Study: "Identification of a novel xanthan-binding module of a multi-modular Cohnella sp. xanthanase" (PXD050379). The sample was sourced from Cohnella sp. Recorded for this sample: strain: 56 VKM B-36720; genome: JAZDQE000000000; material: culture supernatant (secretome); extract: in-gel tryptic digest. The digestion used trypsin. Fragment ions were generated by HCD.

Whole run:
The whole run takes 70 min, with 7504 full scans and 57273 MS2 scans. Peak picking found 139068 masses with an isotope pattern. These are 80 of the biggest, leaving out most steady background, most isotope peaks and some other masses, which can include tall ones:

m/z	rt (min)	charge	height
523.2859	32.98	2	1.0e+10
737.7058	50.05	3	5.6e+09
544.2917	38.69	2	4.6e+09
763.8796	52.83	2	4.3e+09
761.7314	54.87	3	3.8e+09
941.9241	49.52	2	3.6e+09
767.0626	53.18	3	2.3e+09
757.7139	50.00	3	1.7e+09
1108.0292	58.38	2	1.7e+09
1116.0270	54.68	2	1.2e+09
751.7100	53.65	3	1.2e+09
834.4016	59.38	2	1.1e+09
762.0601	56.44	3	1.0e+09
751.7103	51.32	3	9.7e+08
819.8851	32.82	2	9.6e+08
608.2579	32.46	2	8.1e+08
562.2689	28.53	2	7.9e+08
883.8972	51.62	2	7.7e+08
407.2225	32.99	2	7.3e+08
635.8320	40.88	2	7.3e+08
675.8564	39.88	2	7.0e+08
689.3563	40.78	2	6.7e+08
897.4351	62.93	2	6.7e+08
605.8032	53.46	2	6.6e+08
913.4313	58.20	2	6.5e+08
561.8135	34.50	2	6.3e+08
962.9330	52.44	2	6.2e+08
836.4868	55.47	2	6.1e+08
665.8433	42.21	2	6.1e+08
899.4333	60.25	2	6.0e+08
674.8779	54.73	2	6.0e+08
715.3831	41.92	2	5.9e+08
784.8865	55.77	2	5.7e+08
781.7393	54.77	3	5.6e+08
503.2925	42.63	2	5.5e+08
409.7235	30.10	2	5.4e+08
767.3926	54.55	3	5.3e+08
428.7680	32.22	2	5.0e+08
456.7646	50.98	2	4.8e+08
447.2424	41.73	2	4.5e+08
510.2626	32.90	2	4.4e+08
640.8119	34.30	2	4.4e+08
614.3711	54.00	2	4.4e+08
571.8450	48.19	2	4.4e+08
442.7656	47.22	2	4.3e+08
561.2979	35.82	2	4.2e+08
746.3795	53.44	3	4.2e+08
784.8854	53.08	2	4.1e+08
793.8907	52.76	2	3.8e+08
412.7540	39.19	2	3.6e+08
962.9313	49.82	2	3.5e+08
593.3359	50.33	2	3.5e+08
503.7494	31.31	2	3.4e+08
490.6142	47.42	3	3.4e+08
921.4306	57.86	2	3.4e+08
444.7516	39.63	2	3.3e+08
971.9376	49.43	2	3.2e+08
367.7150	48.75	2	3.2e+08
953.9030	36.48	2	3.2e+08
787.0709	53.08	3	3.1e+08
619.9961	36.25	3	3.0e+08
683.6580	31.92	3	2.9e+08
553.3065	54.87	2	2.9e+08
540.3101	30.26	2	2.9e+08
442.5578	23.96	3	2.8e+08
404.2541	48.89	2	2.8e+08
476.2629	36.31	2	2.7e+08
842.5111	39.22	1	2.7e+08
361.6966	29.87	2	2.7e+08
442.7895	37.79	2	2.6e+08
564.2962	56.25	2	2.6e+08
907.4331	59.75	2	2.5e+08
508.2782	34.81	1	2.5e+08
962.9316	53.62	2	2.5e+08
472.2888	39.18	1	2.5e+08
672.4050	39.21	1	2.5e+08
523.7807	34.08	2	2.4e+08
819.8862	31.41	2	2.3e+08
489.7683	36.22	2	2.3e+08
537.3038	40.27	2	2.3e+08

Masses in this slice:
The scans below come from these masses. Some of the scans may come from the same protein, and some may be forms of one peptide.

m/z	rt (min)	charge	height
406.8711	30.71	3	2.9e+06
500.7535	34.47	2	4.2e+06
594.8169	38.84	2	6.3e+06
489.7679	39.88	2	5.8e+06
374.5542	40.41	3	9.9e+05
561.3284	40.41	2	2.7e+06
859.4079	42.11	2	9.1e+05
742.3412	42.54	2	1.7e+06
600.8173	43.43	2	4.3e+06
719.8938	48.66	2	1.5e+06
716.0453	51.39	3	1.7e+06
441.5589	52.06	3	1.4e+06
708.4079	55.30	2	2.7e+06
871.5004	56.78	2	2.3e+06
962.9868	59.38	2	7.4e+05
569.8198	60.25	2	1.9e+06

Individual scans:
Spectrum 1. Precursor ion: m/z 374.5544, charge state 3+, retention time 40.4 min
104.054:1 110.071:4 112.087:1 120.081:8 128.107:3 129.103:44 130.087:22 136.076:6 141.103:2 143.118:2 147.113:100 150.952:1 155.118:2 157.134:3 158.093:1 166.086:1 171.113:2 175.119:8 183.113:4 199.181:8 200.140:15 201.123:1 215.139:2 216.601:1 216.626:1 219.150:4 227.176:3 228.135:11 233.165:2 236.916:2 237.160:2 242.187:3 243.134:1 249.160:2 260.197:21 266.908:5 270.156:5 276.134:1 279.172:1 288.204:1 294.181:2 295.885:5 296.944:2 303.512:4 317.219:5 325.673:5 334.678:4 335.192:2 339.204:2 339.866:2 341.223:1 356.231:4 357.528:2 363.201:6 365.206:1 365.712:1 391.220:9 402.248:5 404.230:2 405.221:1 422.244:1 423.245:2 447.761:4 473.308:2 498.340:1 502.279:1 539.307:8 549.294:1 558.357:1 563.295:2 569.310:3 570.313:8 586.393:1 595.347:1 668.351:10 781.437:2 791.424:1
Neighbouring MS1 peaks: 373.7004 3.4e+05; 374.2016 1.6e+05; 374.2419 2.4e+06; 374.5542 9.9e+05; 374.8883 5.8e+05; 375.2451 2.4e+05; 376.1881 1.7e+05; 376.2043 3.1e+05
First choice: NLLIEHNLR, 99%
Source protein: RNA polymerase sigma factor (sigK, A0ABT6TIQ9, Cohnella hashimotonis)
Assigned peaks: 110.07 Imm-H, 112.09 Imm-R-NH3, 158.09 y1-NH3, 175.12 y1, 200.14 a2, 228.14 b2, 270.16 y4++, 288.20 y2, 325.67 y5-H2O++, 334.68 y5++, 341.22 b3, 391.22 y6++, 402.25 y3, 447.76 y7++, 539.31 y4, 668.35 y5, 781.44 y6

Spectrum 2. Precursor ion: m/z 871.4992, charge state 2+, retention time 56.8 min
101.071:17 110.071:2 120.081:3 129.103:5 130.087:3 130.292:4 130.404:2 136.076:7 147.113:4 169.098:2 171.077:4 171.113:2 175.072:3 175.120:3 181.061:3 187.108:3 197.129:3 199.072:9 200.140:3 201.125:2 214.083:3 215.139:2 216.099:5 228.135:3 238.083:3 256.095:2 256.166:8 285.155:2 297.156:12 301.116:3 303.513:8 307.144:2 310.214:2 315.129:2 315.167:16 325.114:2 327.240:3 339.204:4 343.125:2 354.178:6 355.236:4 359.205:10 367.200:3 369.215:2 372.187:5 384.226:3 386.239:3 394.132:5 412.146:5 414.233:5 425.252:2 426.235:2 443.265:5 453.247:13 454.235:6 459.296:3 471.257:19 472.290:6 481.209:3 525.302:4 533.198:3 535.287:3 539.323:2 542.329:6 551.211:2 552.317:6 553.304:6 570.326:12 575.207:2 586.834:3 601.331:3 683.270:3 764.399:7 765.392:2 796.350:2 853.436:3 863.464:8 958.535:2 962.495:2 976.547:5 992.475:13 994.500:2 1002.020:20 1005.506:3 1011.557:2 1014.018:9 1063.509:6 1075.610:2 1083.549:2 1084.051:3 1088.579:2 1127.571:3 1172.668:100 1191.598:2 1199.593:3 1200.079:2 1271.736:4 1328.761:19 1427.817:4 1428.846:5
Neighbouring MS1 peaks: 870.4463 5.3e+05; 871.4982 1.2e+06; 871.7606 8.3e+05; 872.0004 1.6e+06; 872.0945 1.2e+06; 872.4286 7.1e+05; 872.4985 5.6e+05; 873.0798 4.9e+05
First choice: VSQVGVPVIVYEIPSR, 99%
Source protein: 4-hydroxy-tetrahydrodipicolinate synthase (dapA, A0ABT6TRT2, Cohnella hashimotonis)
Assigned peaks: 101.07 Imm-Q, 136.08 Imm-Y, 169.10 b2-H2O, 175.12 y1, 187.11 b2, 197.13 internal VP, 200.14 internal QV-CO, 216.10 internal SQ, 228.14 internal QV, 256.17 internal VGV, 285.16 internal QVG, 297.16 b3-H2O, 310.21 internal PVI, 315.17 b3, 359.21 y3, 372.19 internal SQVG, 384.23 internal QVGV, 386.24 a4, 414.23 b4, 443.27 a5, 453.25 b5-H2O, 454.24 b5-NH3, 471.26 b5, 472.29 y4, 542.33 a6, 552.32 b6-H2O, 553.30 b6-NH3, 570.33 b6, 586.83 y10++, 601.33 y5, 764.40 y6, 863.46 y7, 958.54 y8-H2O, 976.55 y8, 1075.61 y9, 1172.67 y10, 1271.74 y11, 1328.76 y12, 1427.82 y13

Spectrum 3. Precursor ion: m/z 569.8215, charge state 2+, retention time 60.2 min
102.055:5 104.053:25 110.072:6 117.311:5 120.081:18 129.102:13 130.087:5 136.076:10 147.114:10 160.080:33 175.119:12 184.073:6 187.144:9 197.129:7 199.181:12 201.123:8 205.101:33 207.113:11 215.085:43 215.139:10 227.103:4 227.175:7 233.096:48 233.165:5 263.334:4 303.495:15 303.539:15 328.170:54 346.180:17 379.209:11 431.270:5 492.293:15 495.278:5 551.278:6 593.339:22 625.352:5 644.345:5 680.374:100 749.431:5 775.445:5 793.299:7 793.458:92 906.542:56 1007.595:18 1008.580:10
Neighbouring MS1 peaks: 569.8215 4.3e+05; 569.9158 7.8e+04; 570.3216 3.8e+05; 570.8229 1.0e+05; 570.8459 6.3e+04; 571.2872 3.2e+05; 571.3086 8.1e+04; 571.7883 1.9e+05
First choice: MTILSTLGFR, 99%
Source protein: Homoserine dehydrogenase (KB449_07850, A0ABT6TDU3, Cohnella hashimotonis)
Assigned peaks: 104.05 Imm-M, 120.08 Imm-F, 175.12 y1, 187.14 internal TI-CO, 197.13 internal TI-H2O, 199.18 internal IL-CO, 201.12 internal LS, 205.10 a2, 215.09 b2-H2O, 215.14 internal TI, 227.18 internal IL, 233.10 b2, 328.17 b3-H2O, 346.18 b3, 379.21 y3, 492.29 y4, 593.34 y5, 680.37 y6, 775.45 y7-H2O, 793.46 y7, 906.54 y8, 1007.60 y9

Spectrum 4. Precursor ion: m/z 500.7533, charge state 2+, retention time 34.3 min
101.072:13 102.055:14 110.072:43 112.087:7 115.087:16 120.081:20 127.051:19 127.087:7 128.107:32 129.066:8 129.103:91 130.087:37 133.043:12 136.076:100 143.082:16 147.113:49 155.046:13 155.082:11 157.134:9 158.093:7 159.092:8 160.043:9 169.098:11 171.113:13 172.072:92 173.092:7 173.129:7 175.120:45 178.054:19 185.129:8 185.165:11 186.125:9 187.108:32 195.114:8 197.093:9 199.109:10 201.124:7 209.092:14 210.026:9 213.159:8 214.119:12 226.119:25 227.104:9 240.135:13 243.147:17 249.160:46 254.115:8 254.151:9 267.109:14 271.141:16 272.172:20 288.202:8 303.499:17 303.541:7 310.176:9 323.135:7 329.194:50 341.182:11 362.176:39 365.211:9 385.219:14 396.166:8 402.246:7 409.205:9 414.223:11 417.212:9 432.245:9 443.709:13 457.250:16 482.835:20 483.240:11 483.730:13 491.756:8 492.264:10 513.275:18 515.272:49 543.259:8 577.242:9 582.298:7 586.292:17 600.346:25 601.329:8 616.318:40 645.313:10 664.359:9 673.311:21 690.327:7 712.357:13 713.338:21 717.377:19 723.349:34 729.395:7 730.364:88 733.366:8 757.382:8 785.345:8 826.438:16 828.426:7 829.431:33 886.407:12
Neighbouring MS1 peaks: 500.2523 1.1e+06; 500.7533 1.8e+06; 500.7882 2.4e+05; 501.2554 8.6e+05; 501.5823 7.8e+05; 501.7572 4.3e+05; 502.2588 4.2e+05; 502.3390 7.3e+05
First choice: LYHEFYK selected as M+1, 99%
Source protein: RNA polymerase sigma factor (sigK, A0ABT6TIQ9, Cohnella hashimotonis)
Assigned peaks: 102.06 Imm-E, 110.07 Imm-H, 120.08 Imm-F, 129.10 y1-H2O, 130.09 y1-NH3, 136.08 Imm-Y, 147.11 y1, 249.16 a2, 310.18 y2, 362.18 y5++, 443.71 y6++, 457.25 y3, 543.26 b4, 577.24 internal YHEF, 586.29 y4, 690.33 b5, 723.35 y5, 886.41 y6

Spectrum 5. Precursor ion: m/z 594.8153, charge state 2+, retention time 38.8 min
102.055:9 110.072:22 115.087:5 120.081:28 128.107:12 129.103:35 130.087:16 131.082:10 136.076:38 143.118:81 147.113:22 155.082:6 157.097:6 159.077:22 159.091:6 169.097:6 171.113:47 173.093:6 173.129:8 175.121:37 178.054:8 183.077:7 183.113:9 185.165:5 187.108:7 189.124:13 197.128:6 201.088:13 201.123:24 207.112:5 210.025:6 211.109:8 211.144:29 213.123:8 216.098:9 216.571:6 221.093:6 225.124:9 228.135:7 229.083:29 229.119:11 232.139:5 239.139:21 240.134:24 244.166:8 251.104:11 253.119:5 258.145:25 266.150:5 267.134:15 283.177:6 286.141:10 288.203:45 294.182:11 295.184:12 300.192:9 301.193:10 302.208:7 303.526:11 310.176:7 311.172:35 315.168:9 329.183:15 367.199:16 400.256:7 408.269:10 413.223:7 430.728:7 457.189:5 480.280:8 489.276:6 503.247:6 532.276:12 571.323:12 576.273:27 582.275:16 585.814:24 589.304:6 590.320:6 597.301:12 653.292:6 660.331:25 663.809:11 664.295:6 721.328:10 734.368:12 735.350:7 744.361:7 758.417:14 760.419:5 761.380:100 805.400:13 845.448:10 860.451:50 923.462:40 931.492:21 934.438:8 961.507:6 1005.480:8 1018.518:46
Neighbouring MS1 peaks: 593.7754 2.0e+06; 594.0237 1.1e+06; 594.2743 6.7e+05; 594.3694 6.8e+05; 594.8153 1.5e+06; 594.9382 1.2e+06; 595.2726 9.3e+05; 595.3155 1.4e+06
First choice: GISAVTQEDIR, 99%
Source protein: Homoserine dehydrogenase (KB449_07850, A0ABT6TDU3, Cohnella hashimotonis)
Assigned peaks: 102.06 Imm-E, 143.12 a2, 171.11 b2, 175.12 y1, 240.13 b3-H2O, 258.15 b3, 288.20 y2, 311.17 b4-H2O, 329.18 b4, 430.73 y7++, 532.28 y4, 585.81 precursor-H2O++, 660.33 y5, 744.36 y6-NH3, 761.38 y6, 860.45 y7, 931.49 y8, 1018.52 y9

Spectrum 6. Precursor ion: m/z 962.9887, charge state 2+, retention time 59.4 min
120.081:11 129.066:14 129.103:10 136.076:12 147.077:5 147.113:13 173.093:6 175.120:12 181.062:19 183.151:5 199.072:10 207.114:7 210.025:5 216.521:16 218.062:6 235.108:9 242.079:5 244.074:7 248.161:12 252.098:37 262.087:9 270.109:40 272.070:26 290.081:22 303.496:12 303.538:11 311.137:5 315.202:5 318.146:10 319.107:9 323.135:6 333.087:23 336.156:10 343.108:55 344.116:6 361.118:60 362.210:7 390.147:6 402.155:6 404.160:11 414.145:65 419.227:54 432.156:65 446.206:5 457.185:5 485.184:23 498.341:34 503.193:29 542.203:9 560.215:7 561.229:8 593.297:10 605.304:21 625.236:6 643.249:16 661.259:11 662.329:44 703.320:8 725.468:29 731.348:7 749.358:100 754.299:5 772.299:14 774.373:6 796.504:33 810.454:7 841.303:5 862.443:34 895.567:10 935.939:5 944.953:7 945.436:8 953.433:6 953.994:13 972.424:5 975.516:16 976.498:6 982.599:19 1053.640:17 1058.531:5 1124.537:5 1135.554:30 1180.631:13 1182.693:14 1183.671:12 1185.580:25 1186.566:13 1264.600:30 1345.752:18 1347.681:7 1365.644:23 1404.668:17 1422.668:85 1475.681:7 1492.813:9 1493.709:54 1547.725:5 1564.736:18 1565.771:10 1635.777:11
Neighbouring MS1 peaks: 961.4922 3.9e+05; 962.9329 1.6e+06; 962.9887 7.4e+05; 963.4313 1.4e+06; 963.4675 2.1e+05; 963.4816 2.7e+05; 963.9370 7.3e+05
First choice: GC(cam)DVFYEASVAGGIPIIR selected as M+1, 99%
Source protein: Homoserine dehydrogenase (KB449_07850, A0ABT6TDU3, Cohnella hashimotonis)
Assigned peaks: 120.08 Imm-F, 136.08 Imm-Y, 175.12 y1, 218.06 b2, 333.09 b3, 404.16 a4, 414.15 b4-H2O, 432.16 b4, 498.34 y4, 725.47 y7, 796.50 y8, 895.57 y9, 982.60 y10, 1053.64 y11, 1182.69 y12, 1345.75 y13, 1492.81 y14

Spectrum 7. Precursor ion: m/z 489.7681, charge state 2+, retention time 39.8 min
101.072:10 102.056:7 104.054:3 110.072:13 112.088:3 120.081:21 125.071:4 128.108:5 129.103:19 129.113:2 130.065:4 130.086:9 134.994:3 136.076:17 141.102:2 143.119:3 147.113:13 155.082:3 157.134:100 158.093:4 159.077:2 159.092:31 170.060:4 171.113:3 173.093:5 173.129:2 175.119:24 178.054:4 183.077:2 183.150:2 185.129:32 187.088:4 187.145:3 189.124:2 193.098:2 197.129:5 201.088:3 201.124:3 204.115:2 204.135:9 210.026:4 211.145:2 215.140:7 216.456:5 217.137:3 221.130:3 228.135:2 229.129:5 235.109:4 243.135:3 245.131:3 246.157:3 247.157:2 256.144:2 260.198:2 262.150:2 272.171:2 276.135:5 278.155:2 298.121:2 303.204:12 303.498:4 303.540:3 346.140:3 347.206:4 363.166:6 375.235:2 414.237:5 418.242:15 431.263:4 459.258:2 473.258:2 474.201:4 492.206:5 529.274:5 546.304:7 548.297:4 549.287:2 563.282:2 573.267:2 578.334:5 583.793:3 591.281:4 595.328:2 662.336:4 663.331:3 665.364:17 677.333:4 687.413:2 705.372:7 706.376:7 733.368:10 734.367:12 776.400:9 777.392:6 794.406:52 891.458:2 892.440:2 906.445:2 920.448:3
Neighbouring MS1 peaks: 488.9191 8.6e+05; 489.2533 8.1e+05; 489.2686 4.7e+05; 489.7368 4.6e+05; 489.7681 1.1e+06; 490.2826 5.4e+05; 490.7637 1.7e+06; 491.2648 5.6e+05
First choice: AIESFQVGK, 98%
Source protein: RNA polymerase sigma factor (sigK, A0ABT6TIQ9, Cohnella hashimotonis)
Assigned peaks: 101.07 Imm-Q, 102.06 Imm-E, 120.08 Imm-F, 129.10 y1-H2O, 130.09 y1-NH3, 147.11 y1, 157.13 a2, 185.13 b2, 204.14 y2, 215.14 internal IE-CO, 228.14 internal QV, 235.11 internal SF, 243.14 internal IE, 276.14 internal FQ, 303.20 y3, 363.17 internal SFQ, 414.24 y4-NH3, 431.26 y4, 578.33 y5, 665.36 y6, 776.40 y7-H2O, 794.41 y7

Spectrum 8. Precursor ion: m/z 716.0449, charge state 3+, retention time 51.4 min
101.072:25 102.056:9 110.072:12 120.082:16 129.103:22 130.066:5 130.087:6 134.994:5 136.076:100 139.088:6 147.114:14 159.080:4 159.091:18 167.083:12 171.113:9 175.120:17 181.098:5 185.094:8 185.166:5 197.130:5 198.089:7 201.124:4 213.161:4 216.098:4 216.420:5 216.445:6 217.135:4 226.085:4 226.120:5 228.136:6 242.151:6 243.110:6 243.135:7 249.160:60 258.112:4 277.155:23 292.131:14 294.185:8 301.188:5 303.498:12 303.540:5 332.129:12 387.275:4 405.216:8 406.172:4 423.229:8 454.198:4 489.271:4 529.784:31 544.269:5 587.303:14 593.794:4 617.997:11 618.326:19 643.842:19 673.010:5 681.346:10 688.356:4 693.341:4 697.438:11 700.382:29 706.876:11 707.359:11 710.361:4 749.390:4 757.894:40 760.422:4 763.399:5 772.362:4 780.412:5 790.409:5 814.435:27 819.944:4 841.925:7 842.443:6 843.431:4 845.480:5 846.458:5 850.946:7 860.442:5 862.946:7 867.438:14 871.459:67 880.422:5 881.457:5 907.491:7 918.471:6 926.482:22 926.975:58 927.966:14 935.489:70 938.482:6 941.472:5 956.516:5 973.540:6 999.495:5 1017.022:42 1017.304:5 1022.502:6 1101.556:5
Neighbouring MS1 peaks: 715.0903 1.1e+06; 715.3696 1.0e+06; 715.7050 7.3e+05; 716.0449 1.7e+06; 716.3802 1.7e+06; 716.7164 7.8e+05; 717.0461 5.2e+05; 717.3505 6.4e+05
First choice: IYQNLDILDEREQEVIR, 99%
Source protein: RNA polymerase sigma factor (sigK, A0ABT6TIQ9, Cohnella hashimotonis)
Assigned peaks: 101.07 Imm-Q, 102.06 Imm-E, 136.08 Imm-Y, 175.12 y1, 185.17 internal VI-CO, 213.16 internal VI, 228.14 internal NL, 243.11 internal QN, 249.16 a2, 258.11 internal EQ, 277.16 b2, 292.13 internal YQ, 387.28 y3, 405.22 b3, 406.17 internal YQN, 529.78 y8++, 587.30 y9++, 643.84 y10++, 700.38 y11++, 710.36 precursor-NH3+++, 749.39 y12-NH3++, 757.89 y12++, 814.44 y13++, 842.44 b7-H2O, 843.43 b7-NH3, 860.44 b7, 862.95 y14-NH3++, 871.46 y14++, 880.42 b14++, 926.48 y15-H2O++, 926.98 y15-NH3++, 935.49 y15++, 956.52 b8-NH3, 973.54 b8, 1017.02 y16++

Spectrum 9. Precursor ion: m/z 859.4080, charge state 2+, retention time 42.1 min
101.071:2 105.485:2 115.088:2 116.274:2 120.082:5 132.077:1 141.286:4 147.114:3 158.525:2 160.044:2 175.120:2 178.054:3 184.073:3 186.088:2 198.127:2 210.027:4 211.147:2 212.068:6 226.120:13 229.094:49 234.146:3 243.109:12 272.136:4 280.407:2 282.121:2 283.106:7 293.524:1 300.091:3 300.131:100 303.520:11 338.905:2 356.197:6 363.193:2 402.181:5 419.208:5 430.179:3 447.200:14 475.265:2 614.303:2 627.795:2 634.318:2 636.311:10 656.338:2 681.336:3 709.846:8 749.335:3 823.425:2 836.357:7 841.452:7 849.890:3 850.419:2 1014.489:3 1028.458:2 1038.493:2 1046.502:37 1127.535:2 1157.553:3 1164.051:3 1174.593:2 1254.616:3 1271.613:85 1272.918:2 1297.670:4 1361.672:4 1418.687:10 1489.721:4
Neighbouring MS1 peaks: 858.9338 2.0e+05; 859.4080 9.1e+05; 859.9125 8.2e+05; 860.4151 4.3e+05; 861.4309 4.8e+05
First choice: NNAFPQPLSEQEESK, 99%
Source protein: RNA polymerase sigma factor (sigK, A0ABT6TIQ9, Cohnella hashimotonis)
Assigned peaks: 101.07 Imm-Q, 120.08 Imm-F, 147.11 y1, 186.09 internal NA, 212.07 b2-NH3, 226.12 internal PQ, 229.09 b2, 234.15 y2, 272.14 a3, 282.12 b3-H2O, 283.11 b3-NH3, 300.13 b3, 363.19 y3, 419.21 a4, 430.18 b4-NH3, 447.20 b4, 627.80 y11-NH3++, 636.31 y11++, 709.85 y12++, 749.34 y6, 836.36 y7, 1046.50 y9, 1271.61 y11, 1418.69 y12, 1489.72 y13

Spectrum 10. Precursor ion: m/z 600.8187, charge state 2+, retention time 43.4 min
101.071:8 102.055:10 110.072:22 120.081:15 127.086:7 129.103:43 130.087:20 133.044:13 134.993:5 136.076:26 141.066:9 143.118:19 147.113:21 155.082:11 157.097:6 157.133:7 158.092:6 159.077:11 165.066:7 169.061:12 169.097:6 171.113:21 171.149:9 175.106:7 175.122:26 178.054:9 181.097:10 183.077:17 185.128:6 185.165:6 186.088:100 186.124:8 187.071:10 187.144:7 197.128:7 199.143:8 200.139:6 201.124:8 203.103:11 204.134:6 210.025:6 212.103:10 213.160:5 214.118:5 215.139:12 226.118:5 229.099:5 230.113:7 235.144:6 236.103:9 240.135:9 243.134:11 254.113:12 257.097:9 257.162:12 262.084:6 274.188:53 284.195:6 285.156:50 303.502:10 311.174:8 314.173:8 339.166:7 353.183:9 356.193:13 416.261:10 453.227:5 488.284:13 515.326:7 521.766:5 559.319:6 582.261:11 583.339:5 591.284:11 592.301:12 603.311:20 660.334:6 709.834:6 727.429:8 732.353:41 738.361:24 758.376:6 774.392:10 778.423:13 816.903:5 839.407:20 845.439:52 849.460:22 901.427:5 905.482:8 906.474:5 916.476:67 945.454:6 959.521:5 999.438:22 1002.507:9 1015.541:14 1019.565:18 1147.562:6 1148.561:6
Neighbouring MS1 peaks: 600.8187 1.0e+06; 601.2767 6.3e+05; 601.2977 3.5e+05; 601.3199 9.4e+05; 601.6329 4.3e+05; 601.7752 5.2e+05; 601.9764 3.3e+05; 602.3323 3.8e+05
First choice: ANVALEDVDVR, 99%
Source protein: Homoserine dehydrogenase (KB449_07850, A0ABT6TDU3, Cohnella hashimotonis)
Assigned peaks: 102.06 Imm-E, 158.09 a2, 169.06 b2-NH3, 175.12 y1, 186.09 b2, 257.16 a3, 274.19 y2, 284.20 internal VAL, 285.16 b3, 314.17 internal ALE, 339.17 b4-NH3, 356.19 b4, 488.28 y4, 592.30 precursor-NH3++, 603.31 y5, 732.35 y6, 845.44 y7, 916.48 y8, 1015.54 y9

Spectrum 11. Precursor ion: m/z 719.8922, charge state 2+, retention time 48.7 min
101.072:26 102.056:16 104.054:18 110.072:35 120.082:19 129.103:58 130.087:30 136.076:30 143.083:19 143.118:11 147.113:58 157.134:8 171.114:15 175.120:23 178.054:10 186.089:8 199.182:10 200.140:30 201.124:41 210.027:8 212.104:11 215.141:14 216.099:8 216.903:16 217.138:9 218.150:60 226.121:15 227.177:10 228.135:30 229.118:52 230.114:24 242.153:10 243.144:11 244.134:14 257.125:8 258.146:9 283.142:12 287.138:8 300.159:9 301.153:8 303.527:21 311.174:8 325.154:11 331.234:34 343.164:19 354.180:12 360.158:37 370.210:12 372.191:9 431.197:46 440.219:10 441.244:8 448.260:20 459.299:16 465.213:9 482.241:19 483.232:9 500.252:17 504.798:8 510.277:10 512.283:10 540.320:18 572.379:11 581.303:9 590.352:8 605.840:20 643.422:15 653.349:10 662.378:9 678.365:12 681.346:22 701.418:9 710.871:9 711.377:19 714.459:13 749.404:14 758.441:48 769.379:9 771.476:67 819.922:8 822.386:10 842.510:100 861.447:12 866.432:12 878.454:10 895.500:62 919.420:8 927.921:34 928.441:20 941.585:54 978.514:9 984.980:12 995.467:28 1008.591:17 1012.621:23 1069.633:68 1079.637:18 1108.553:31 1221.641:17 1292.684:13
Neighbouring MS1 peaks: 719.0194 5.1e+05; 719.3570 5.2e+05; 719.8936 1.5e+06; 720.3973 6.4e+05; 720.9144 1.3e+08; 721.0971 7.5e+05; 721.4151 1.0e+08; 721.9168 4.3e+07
First choice: DLMALHGQEILAK, 99%
Source protein: Homoserine dehydrogenase (KB449_07850, A0ABT6TDU3, Cohnella hashimotonis)
Assigned peaks: 101.07 Imm-Q, 102.06 Imm-E, 104.05 Imm-M, 110.07 Imm-H, 129.10 y1-H2O, 130.09 y1-NH3, 147.11 y1, 200.14 y2-H2O, 201.12 a2, 218.15 y2, 229.12 b2, 331.23 y3, 360.16 b3, 431.20 b4, 448.26 y8++, 504.80 y9++, 540.32 y10++, 605.84 y11++, 653.35 a6, 662.38 y12++, 681.35 b6, 701.42 y6, 710.87 precursor-H2O++, 711.38 precursor-NH3++, 758.44 y7, 866.43 b8, 895.50 y8, 995.47 b9, 1008.59 y9, 1079.64 y10, 1108.55 b10, 1221.64 b11, 1292.68 b12

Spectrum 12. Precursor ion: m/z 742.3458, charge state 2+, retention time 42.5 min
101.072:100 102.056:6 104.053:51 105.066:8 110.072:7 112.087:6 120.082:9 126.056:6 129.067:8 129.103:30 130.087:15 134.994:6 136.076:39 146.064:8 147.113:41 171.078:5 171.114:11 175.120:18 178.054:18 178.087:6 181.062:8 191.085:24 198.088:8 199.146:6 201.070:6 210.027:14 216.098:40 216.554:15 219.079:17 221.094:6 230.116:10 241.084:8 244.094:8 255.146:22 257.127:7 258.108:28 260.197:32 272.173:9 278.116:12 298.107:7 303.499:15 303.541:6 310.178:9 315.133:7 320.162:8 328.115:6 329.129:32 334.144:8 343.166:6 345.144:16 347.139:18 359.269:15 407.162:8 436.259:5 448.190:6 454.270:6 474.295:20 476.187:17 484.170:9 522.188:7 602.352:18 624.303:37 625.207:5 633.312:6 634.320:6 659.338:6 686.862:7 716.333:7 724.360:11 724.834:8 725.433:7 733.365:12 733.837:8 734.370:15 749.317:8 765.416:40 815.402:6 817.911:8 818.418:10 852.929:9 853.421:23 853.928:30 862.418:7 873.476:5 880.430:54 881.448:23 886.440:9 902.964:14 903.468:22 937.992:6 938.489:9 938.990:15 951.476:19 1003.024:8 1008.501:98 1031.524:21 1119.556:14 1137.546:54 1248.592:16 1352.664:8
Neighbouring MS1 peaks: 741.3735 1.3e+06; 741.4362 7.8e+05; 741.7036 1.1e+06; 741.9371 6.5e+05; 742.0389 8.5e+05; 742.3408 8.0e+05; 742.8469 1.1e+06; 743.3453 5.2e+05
First choice: MSQEGADYQDVLK, 99%
Source protein: Homoserine dehydrogenase (KB449_07850, A0ABT6TDU3, Cohnella hashimotonis)
Assigned peaks: 101.07 Imm-Q, 102.06 Imm-E, 104.05 Imm-M, 129.07 internal GA, 129.10 y1-H2O, 130.09 y1-NH3, 136.08 Imm-Y, 147.11 y1, 191.09 a2, 198.09 internal SQ-H2O, 201.07 b2-H2O, 216.10 internal SQ, 219.08 b2, 230.12 internal QE-CO, 244.09 internal QD, 258.11 internal QE, 260.20 y2, 315.13 internal QEG, 329.13 b3-H2O, 345.14 internal SQE, 347.14 b3, 359.27 y3, 448.19 a4, 474.30 y4, 476.19 b4, 522.19 internal DYQD, 602.35 y5, 624.30 y11-H2O++, 633.31 y11++, 733.84 precursor-NH3++, 765.42 y6, 880.43 y7, 951.48 y8, 1008.50 y9, 1137.55 y10, 1248.59 y11-NH3

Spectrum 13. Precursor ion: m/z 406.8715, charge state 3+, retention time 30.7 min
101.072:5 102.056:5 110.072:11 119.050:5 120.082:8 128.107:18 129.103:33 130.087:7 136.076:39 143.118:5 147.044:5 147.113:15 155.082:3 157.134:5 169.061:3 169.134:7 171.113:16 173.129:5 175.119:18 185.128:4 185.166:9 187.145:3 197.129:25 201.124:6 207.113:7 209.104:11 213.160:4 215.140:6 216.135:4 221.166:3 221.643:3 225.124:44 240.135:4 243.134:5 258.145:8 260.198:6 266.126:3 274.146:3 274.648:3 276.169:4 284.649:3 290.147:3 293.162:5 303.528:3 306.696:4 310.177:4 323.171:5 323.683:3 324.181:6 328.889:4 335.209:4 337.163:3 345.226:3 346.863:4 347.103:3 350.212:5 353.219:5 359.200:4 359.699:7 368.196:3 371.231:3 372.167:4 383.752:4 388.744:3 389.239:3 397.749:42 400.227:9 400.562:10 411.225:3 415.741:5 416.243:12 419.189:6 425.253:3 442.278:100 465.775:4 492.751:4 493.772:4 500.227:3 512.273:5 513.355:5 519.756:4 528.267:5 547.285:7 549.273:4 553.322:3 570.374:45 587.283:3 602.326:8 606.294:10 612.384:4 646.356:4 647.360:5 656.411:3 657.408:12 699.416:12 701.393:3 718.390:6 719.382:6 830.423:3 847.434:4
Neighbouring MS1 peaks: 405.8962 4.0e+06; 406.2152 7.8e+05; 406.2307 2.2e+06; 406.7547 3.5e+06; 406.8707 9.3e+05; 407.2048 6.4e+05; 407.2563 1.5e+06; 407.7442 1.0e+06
First choice: YAHQLGC(cam)EIK, 99%
Source protein: Homoserine dehydrogenase (KB449_07850, A0ABT6TDU3, Cohnella hashimotonis)
Assigned peaks: 101.07 Imm-Q, 102.06 Imm-E, 110.07 Imm-H, 129.10 y1-H2O, 130.09 y1-NH3, 136.08 Imm-Y, 147.11 y1, 207.11 a2, 260.20 y2, 371.23 y3-H2O, 372.17 b3, 389.24 y3, 492.75 y8++, 500.23 b4, 519.76 y9-NH3++, 528.27 y9++, 549.27 y4, 606.29 y5, 719.38 y6, 847.43 y7

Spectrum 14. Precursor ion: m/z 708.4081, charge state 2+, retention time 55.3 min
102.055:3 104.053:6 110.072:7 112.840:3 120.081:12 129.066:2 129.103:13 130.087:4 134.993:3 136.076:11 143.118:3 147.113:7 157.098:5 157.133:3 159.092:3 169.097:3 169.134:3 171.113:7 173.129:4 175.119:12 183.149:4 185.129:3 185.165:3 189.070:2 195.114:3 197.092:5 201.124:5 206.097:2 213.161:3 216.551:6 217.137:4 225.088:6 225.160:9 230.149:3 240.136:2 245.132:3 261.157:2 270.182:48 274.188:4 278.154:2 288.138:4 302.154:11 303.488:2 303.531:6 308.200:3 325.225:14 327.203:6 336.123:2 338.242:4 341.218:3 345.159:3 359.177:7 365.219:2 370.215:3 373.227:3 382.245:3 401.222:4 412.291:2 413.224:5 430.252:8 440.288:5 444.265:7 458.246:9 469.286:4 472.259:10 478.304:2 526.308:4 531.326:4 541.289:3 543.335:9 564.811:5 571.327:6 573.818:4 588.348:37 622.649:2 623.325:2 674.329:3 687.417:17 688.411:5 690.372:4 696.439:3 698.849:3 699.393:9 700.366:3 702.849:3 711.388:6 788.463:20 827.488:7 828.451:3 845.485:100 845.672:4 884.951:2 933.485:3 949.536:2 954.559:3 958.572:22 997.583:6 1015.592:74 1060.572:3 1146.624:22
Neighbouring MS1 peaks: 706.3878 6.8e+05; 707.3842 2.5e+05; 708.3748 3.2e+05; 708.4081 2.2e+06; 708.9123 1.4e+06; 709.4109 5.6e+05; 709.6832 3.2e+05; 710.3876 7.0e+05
First choice: VGLMGLGTVGTGVVR, 99%
Source protein: Homoserine dehydrogenase (KB449_07850, A0ABT6TDU3, Cohnella hashimotonis)
Assigned peaks: 104.05 Imm-M, 129.10 a2, 143.12 internal GL-CO, 157.10 b2, 171.11 internal GL, 173.13 internal TV-CO, 175.12 y1, 189.07 internal MG, 201.12 internal TV, 217.14 internal LM-CO, 245.13 internal LM, 270.18 b3, 274.19 y2, 302.15 internal GLM, 359.18 internal GLMG, 373.23 a4, 401.22 b4, 430.25 a5, 458.25 b5, 531.33 y5, 543.34 a6, 564.81 y12-H2O++, 571.33 b6, 573.82 y12++, 588.35 y6, 687.42 y7, 711.39 b8-H2O, 788.46 y8, 845.49 y9, 958.57 y10, 997.58 y11-H2O, 1015.59 y11, 1146.62 y12

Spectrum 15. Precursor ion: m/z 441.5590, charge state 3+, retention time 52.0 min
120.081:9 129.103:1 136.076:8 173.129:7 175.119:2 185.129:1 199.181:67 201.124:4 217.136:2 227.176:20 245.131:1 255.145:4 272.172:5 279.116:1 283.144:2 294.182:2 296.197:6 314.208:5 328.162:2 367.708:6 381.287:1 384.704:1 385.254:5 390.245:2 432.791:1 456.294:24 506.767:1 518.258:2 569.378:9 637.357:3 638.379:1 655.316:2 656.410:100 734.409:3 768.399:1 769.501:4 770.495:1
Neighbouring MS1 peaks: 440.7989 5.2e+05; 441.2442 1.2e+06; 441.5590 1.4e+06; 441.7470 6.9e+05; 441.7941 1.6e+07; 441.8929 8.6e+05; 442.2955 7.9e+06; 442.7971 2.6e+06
First choice: YFMLLHVEDR, 90%
Source protein: Homoserine dehydrogenase (KB449_07850, A0ABT6TDU3, Cohnella hashimotonis)
Assigned peaks: 120.08 Imm-F, 136.08 Imm-Y, 175.12 y1, 283.14 a2, 328.16 y5++, 384.70 y6++, 506.77 y8++, 518.26 y4, 655.32 y5, 768.40 y6

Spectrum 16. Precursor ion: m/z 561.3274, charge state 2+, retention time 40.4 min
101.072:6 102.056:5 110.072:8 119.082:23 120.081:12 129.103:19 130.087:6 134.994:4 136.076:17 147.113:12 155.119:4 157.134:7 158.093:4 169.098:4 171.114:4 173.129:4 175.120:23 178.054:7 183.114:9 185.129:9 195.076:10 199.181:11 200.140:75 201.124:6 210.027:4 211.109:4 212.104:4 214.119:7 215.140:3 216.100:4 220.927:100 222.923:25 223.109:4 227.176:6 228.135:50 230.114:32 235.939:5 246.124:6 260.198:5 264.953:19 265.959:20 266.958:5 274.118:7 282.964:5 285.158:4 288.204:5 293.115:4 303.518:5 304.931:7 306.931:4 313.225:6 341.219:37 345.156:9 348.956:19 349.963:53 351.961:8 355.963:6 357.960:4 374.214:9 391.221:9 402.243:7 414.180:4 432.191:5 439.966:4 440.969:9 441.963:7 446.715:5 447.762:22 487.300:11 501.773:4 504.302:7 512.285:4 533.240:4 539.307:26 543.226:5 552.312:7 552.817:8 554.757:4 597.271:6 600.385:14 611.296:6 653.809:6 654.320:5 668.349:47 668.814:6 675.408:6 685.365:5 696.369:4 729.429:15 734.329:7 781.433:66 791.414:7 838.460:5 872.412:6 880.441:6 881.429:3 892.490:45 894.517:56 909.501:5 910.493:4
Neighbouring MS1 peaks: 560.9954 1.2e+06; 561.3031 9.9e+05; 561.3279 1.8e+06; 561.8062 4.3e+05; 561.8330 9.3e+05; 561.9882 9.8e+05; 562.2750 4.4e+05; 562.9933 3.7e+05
The same neutral mass as scan 1, in a different charge state and at about the same time. Recurring here: scan 1's y1, y2, y3, y4, y5, y6, y6++ and y7++.
First choice: NLLIEHNLR, 99%
Source protein: RNA polymerase sigma factor (sigK, A0ABT6TIQ9, Cohnella hashimotonis)
Assigned peaks: 102.06 Imm-E, 110.07 Imm-H, 158.09 y1-NH3, 175.12 y1, 200.14 a2, 211.11 b2-NH3, 228.14 b2, 288.20 y2, 313.23 a3, 341.22 b3, 391.22 y6++, 402.24 y3, 447.76 y7++, 504.30 y8++, 539.31 y4, 552.82 precursor-NH3++, 668.35 y5, 781.43 y6, 894.52 y7

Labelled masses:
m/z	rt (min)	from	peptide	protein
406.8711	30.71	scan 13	YAHQLGC(cam)EIK	Homoserine dehydrogenase (A0ABT6TDU3)
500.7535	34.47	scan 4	LYHEFYK selected as M+1	sigK
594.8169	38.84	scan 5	GISAVTQEDIR	Homoserine dehydrogenase (A0ABT6TDU3)
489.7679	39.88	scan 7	AIESFQVGK	sigK
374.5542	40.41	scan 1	NLLIEHNLR	sigK
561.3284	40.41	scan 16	NLLIEHNLR	sigK
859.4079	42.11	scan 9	NNAFPQPLSEQEESK	sigK
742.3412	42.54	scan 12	MSQEGADYQDVLK	Homoserine dehydrogenase (A0ABT6TDU3)
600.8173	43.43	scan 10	ANVALEDVDVR	Homoserine dehydrogenase (A0ABT6TDU3)
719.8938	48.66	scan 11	DLMALHGQEILAK	Homoserine dehydrogenase (A0ABT6TDU3)
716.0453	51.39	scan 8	IYQNLDILDEREQEVIR	sigK
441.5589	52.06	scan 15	YFMLLHVEDR	Homoserine dehydrogenase (A0ABT6TDU3)
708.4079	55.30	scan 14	VGLMGLGTVGTGVVR	Homoserine dehydrogenase (A0ABT6TDU3)
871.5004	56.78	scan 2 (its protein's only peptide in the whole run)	VSQVGVPVIVYEIPSR	dapA (rests on one peptide)
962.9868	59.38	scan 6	GC(cam)DVFYEASVAGGIPIIR selected as M+1	Homoserine dehydrogenase (A0ABT6TDU3)
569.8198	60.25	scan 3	MTILSTLGFR	Homoserine dehydrogenase (A0ABT6TDU3)

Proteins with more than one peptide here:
- Scans 1, 4, 7, 8, 9 and 16: 5 peptides of RNA polymerase sigma factor (sigK, A0ABT6TIQ9, Cohnella hashimotonis). These scans cover residues 24-38, 52-60, 90-98, 169-185 and 225-231 of its 234 residues.
- Scans 3, 5, 6, 10, 11, 12, 13, 14 and 15: 9 peptides of Homoserine dehydrogenase (KB449_07850, A0ABT6TDU3, Cohnella hashimotonis). These scans cover residues 6-20, 106-118, 123-140, 169-181, 206-247 and 349-358 of its 428 residues.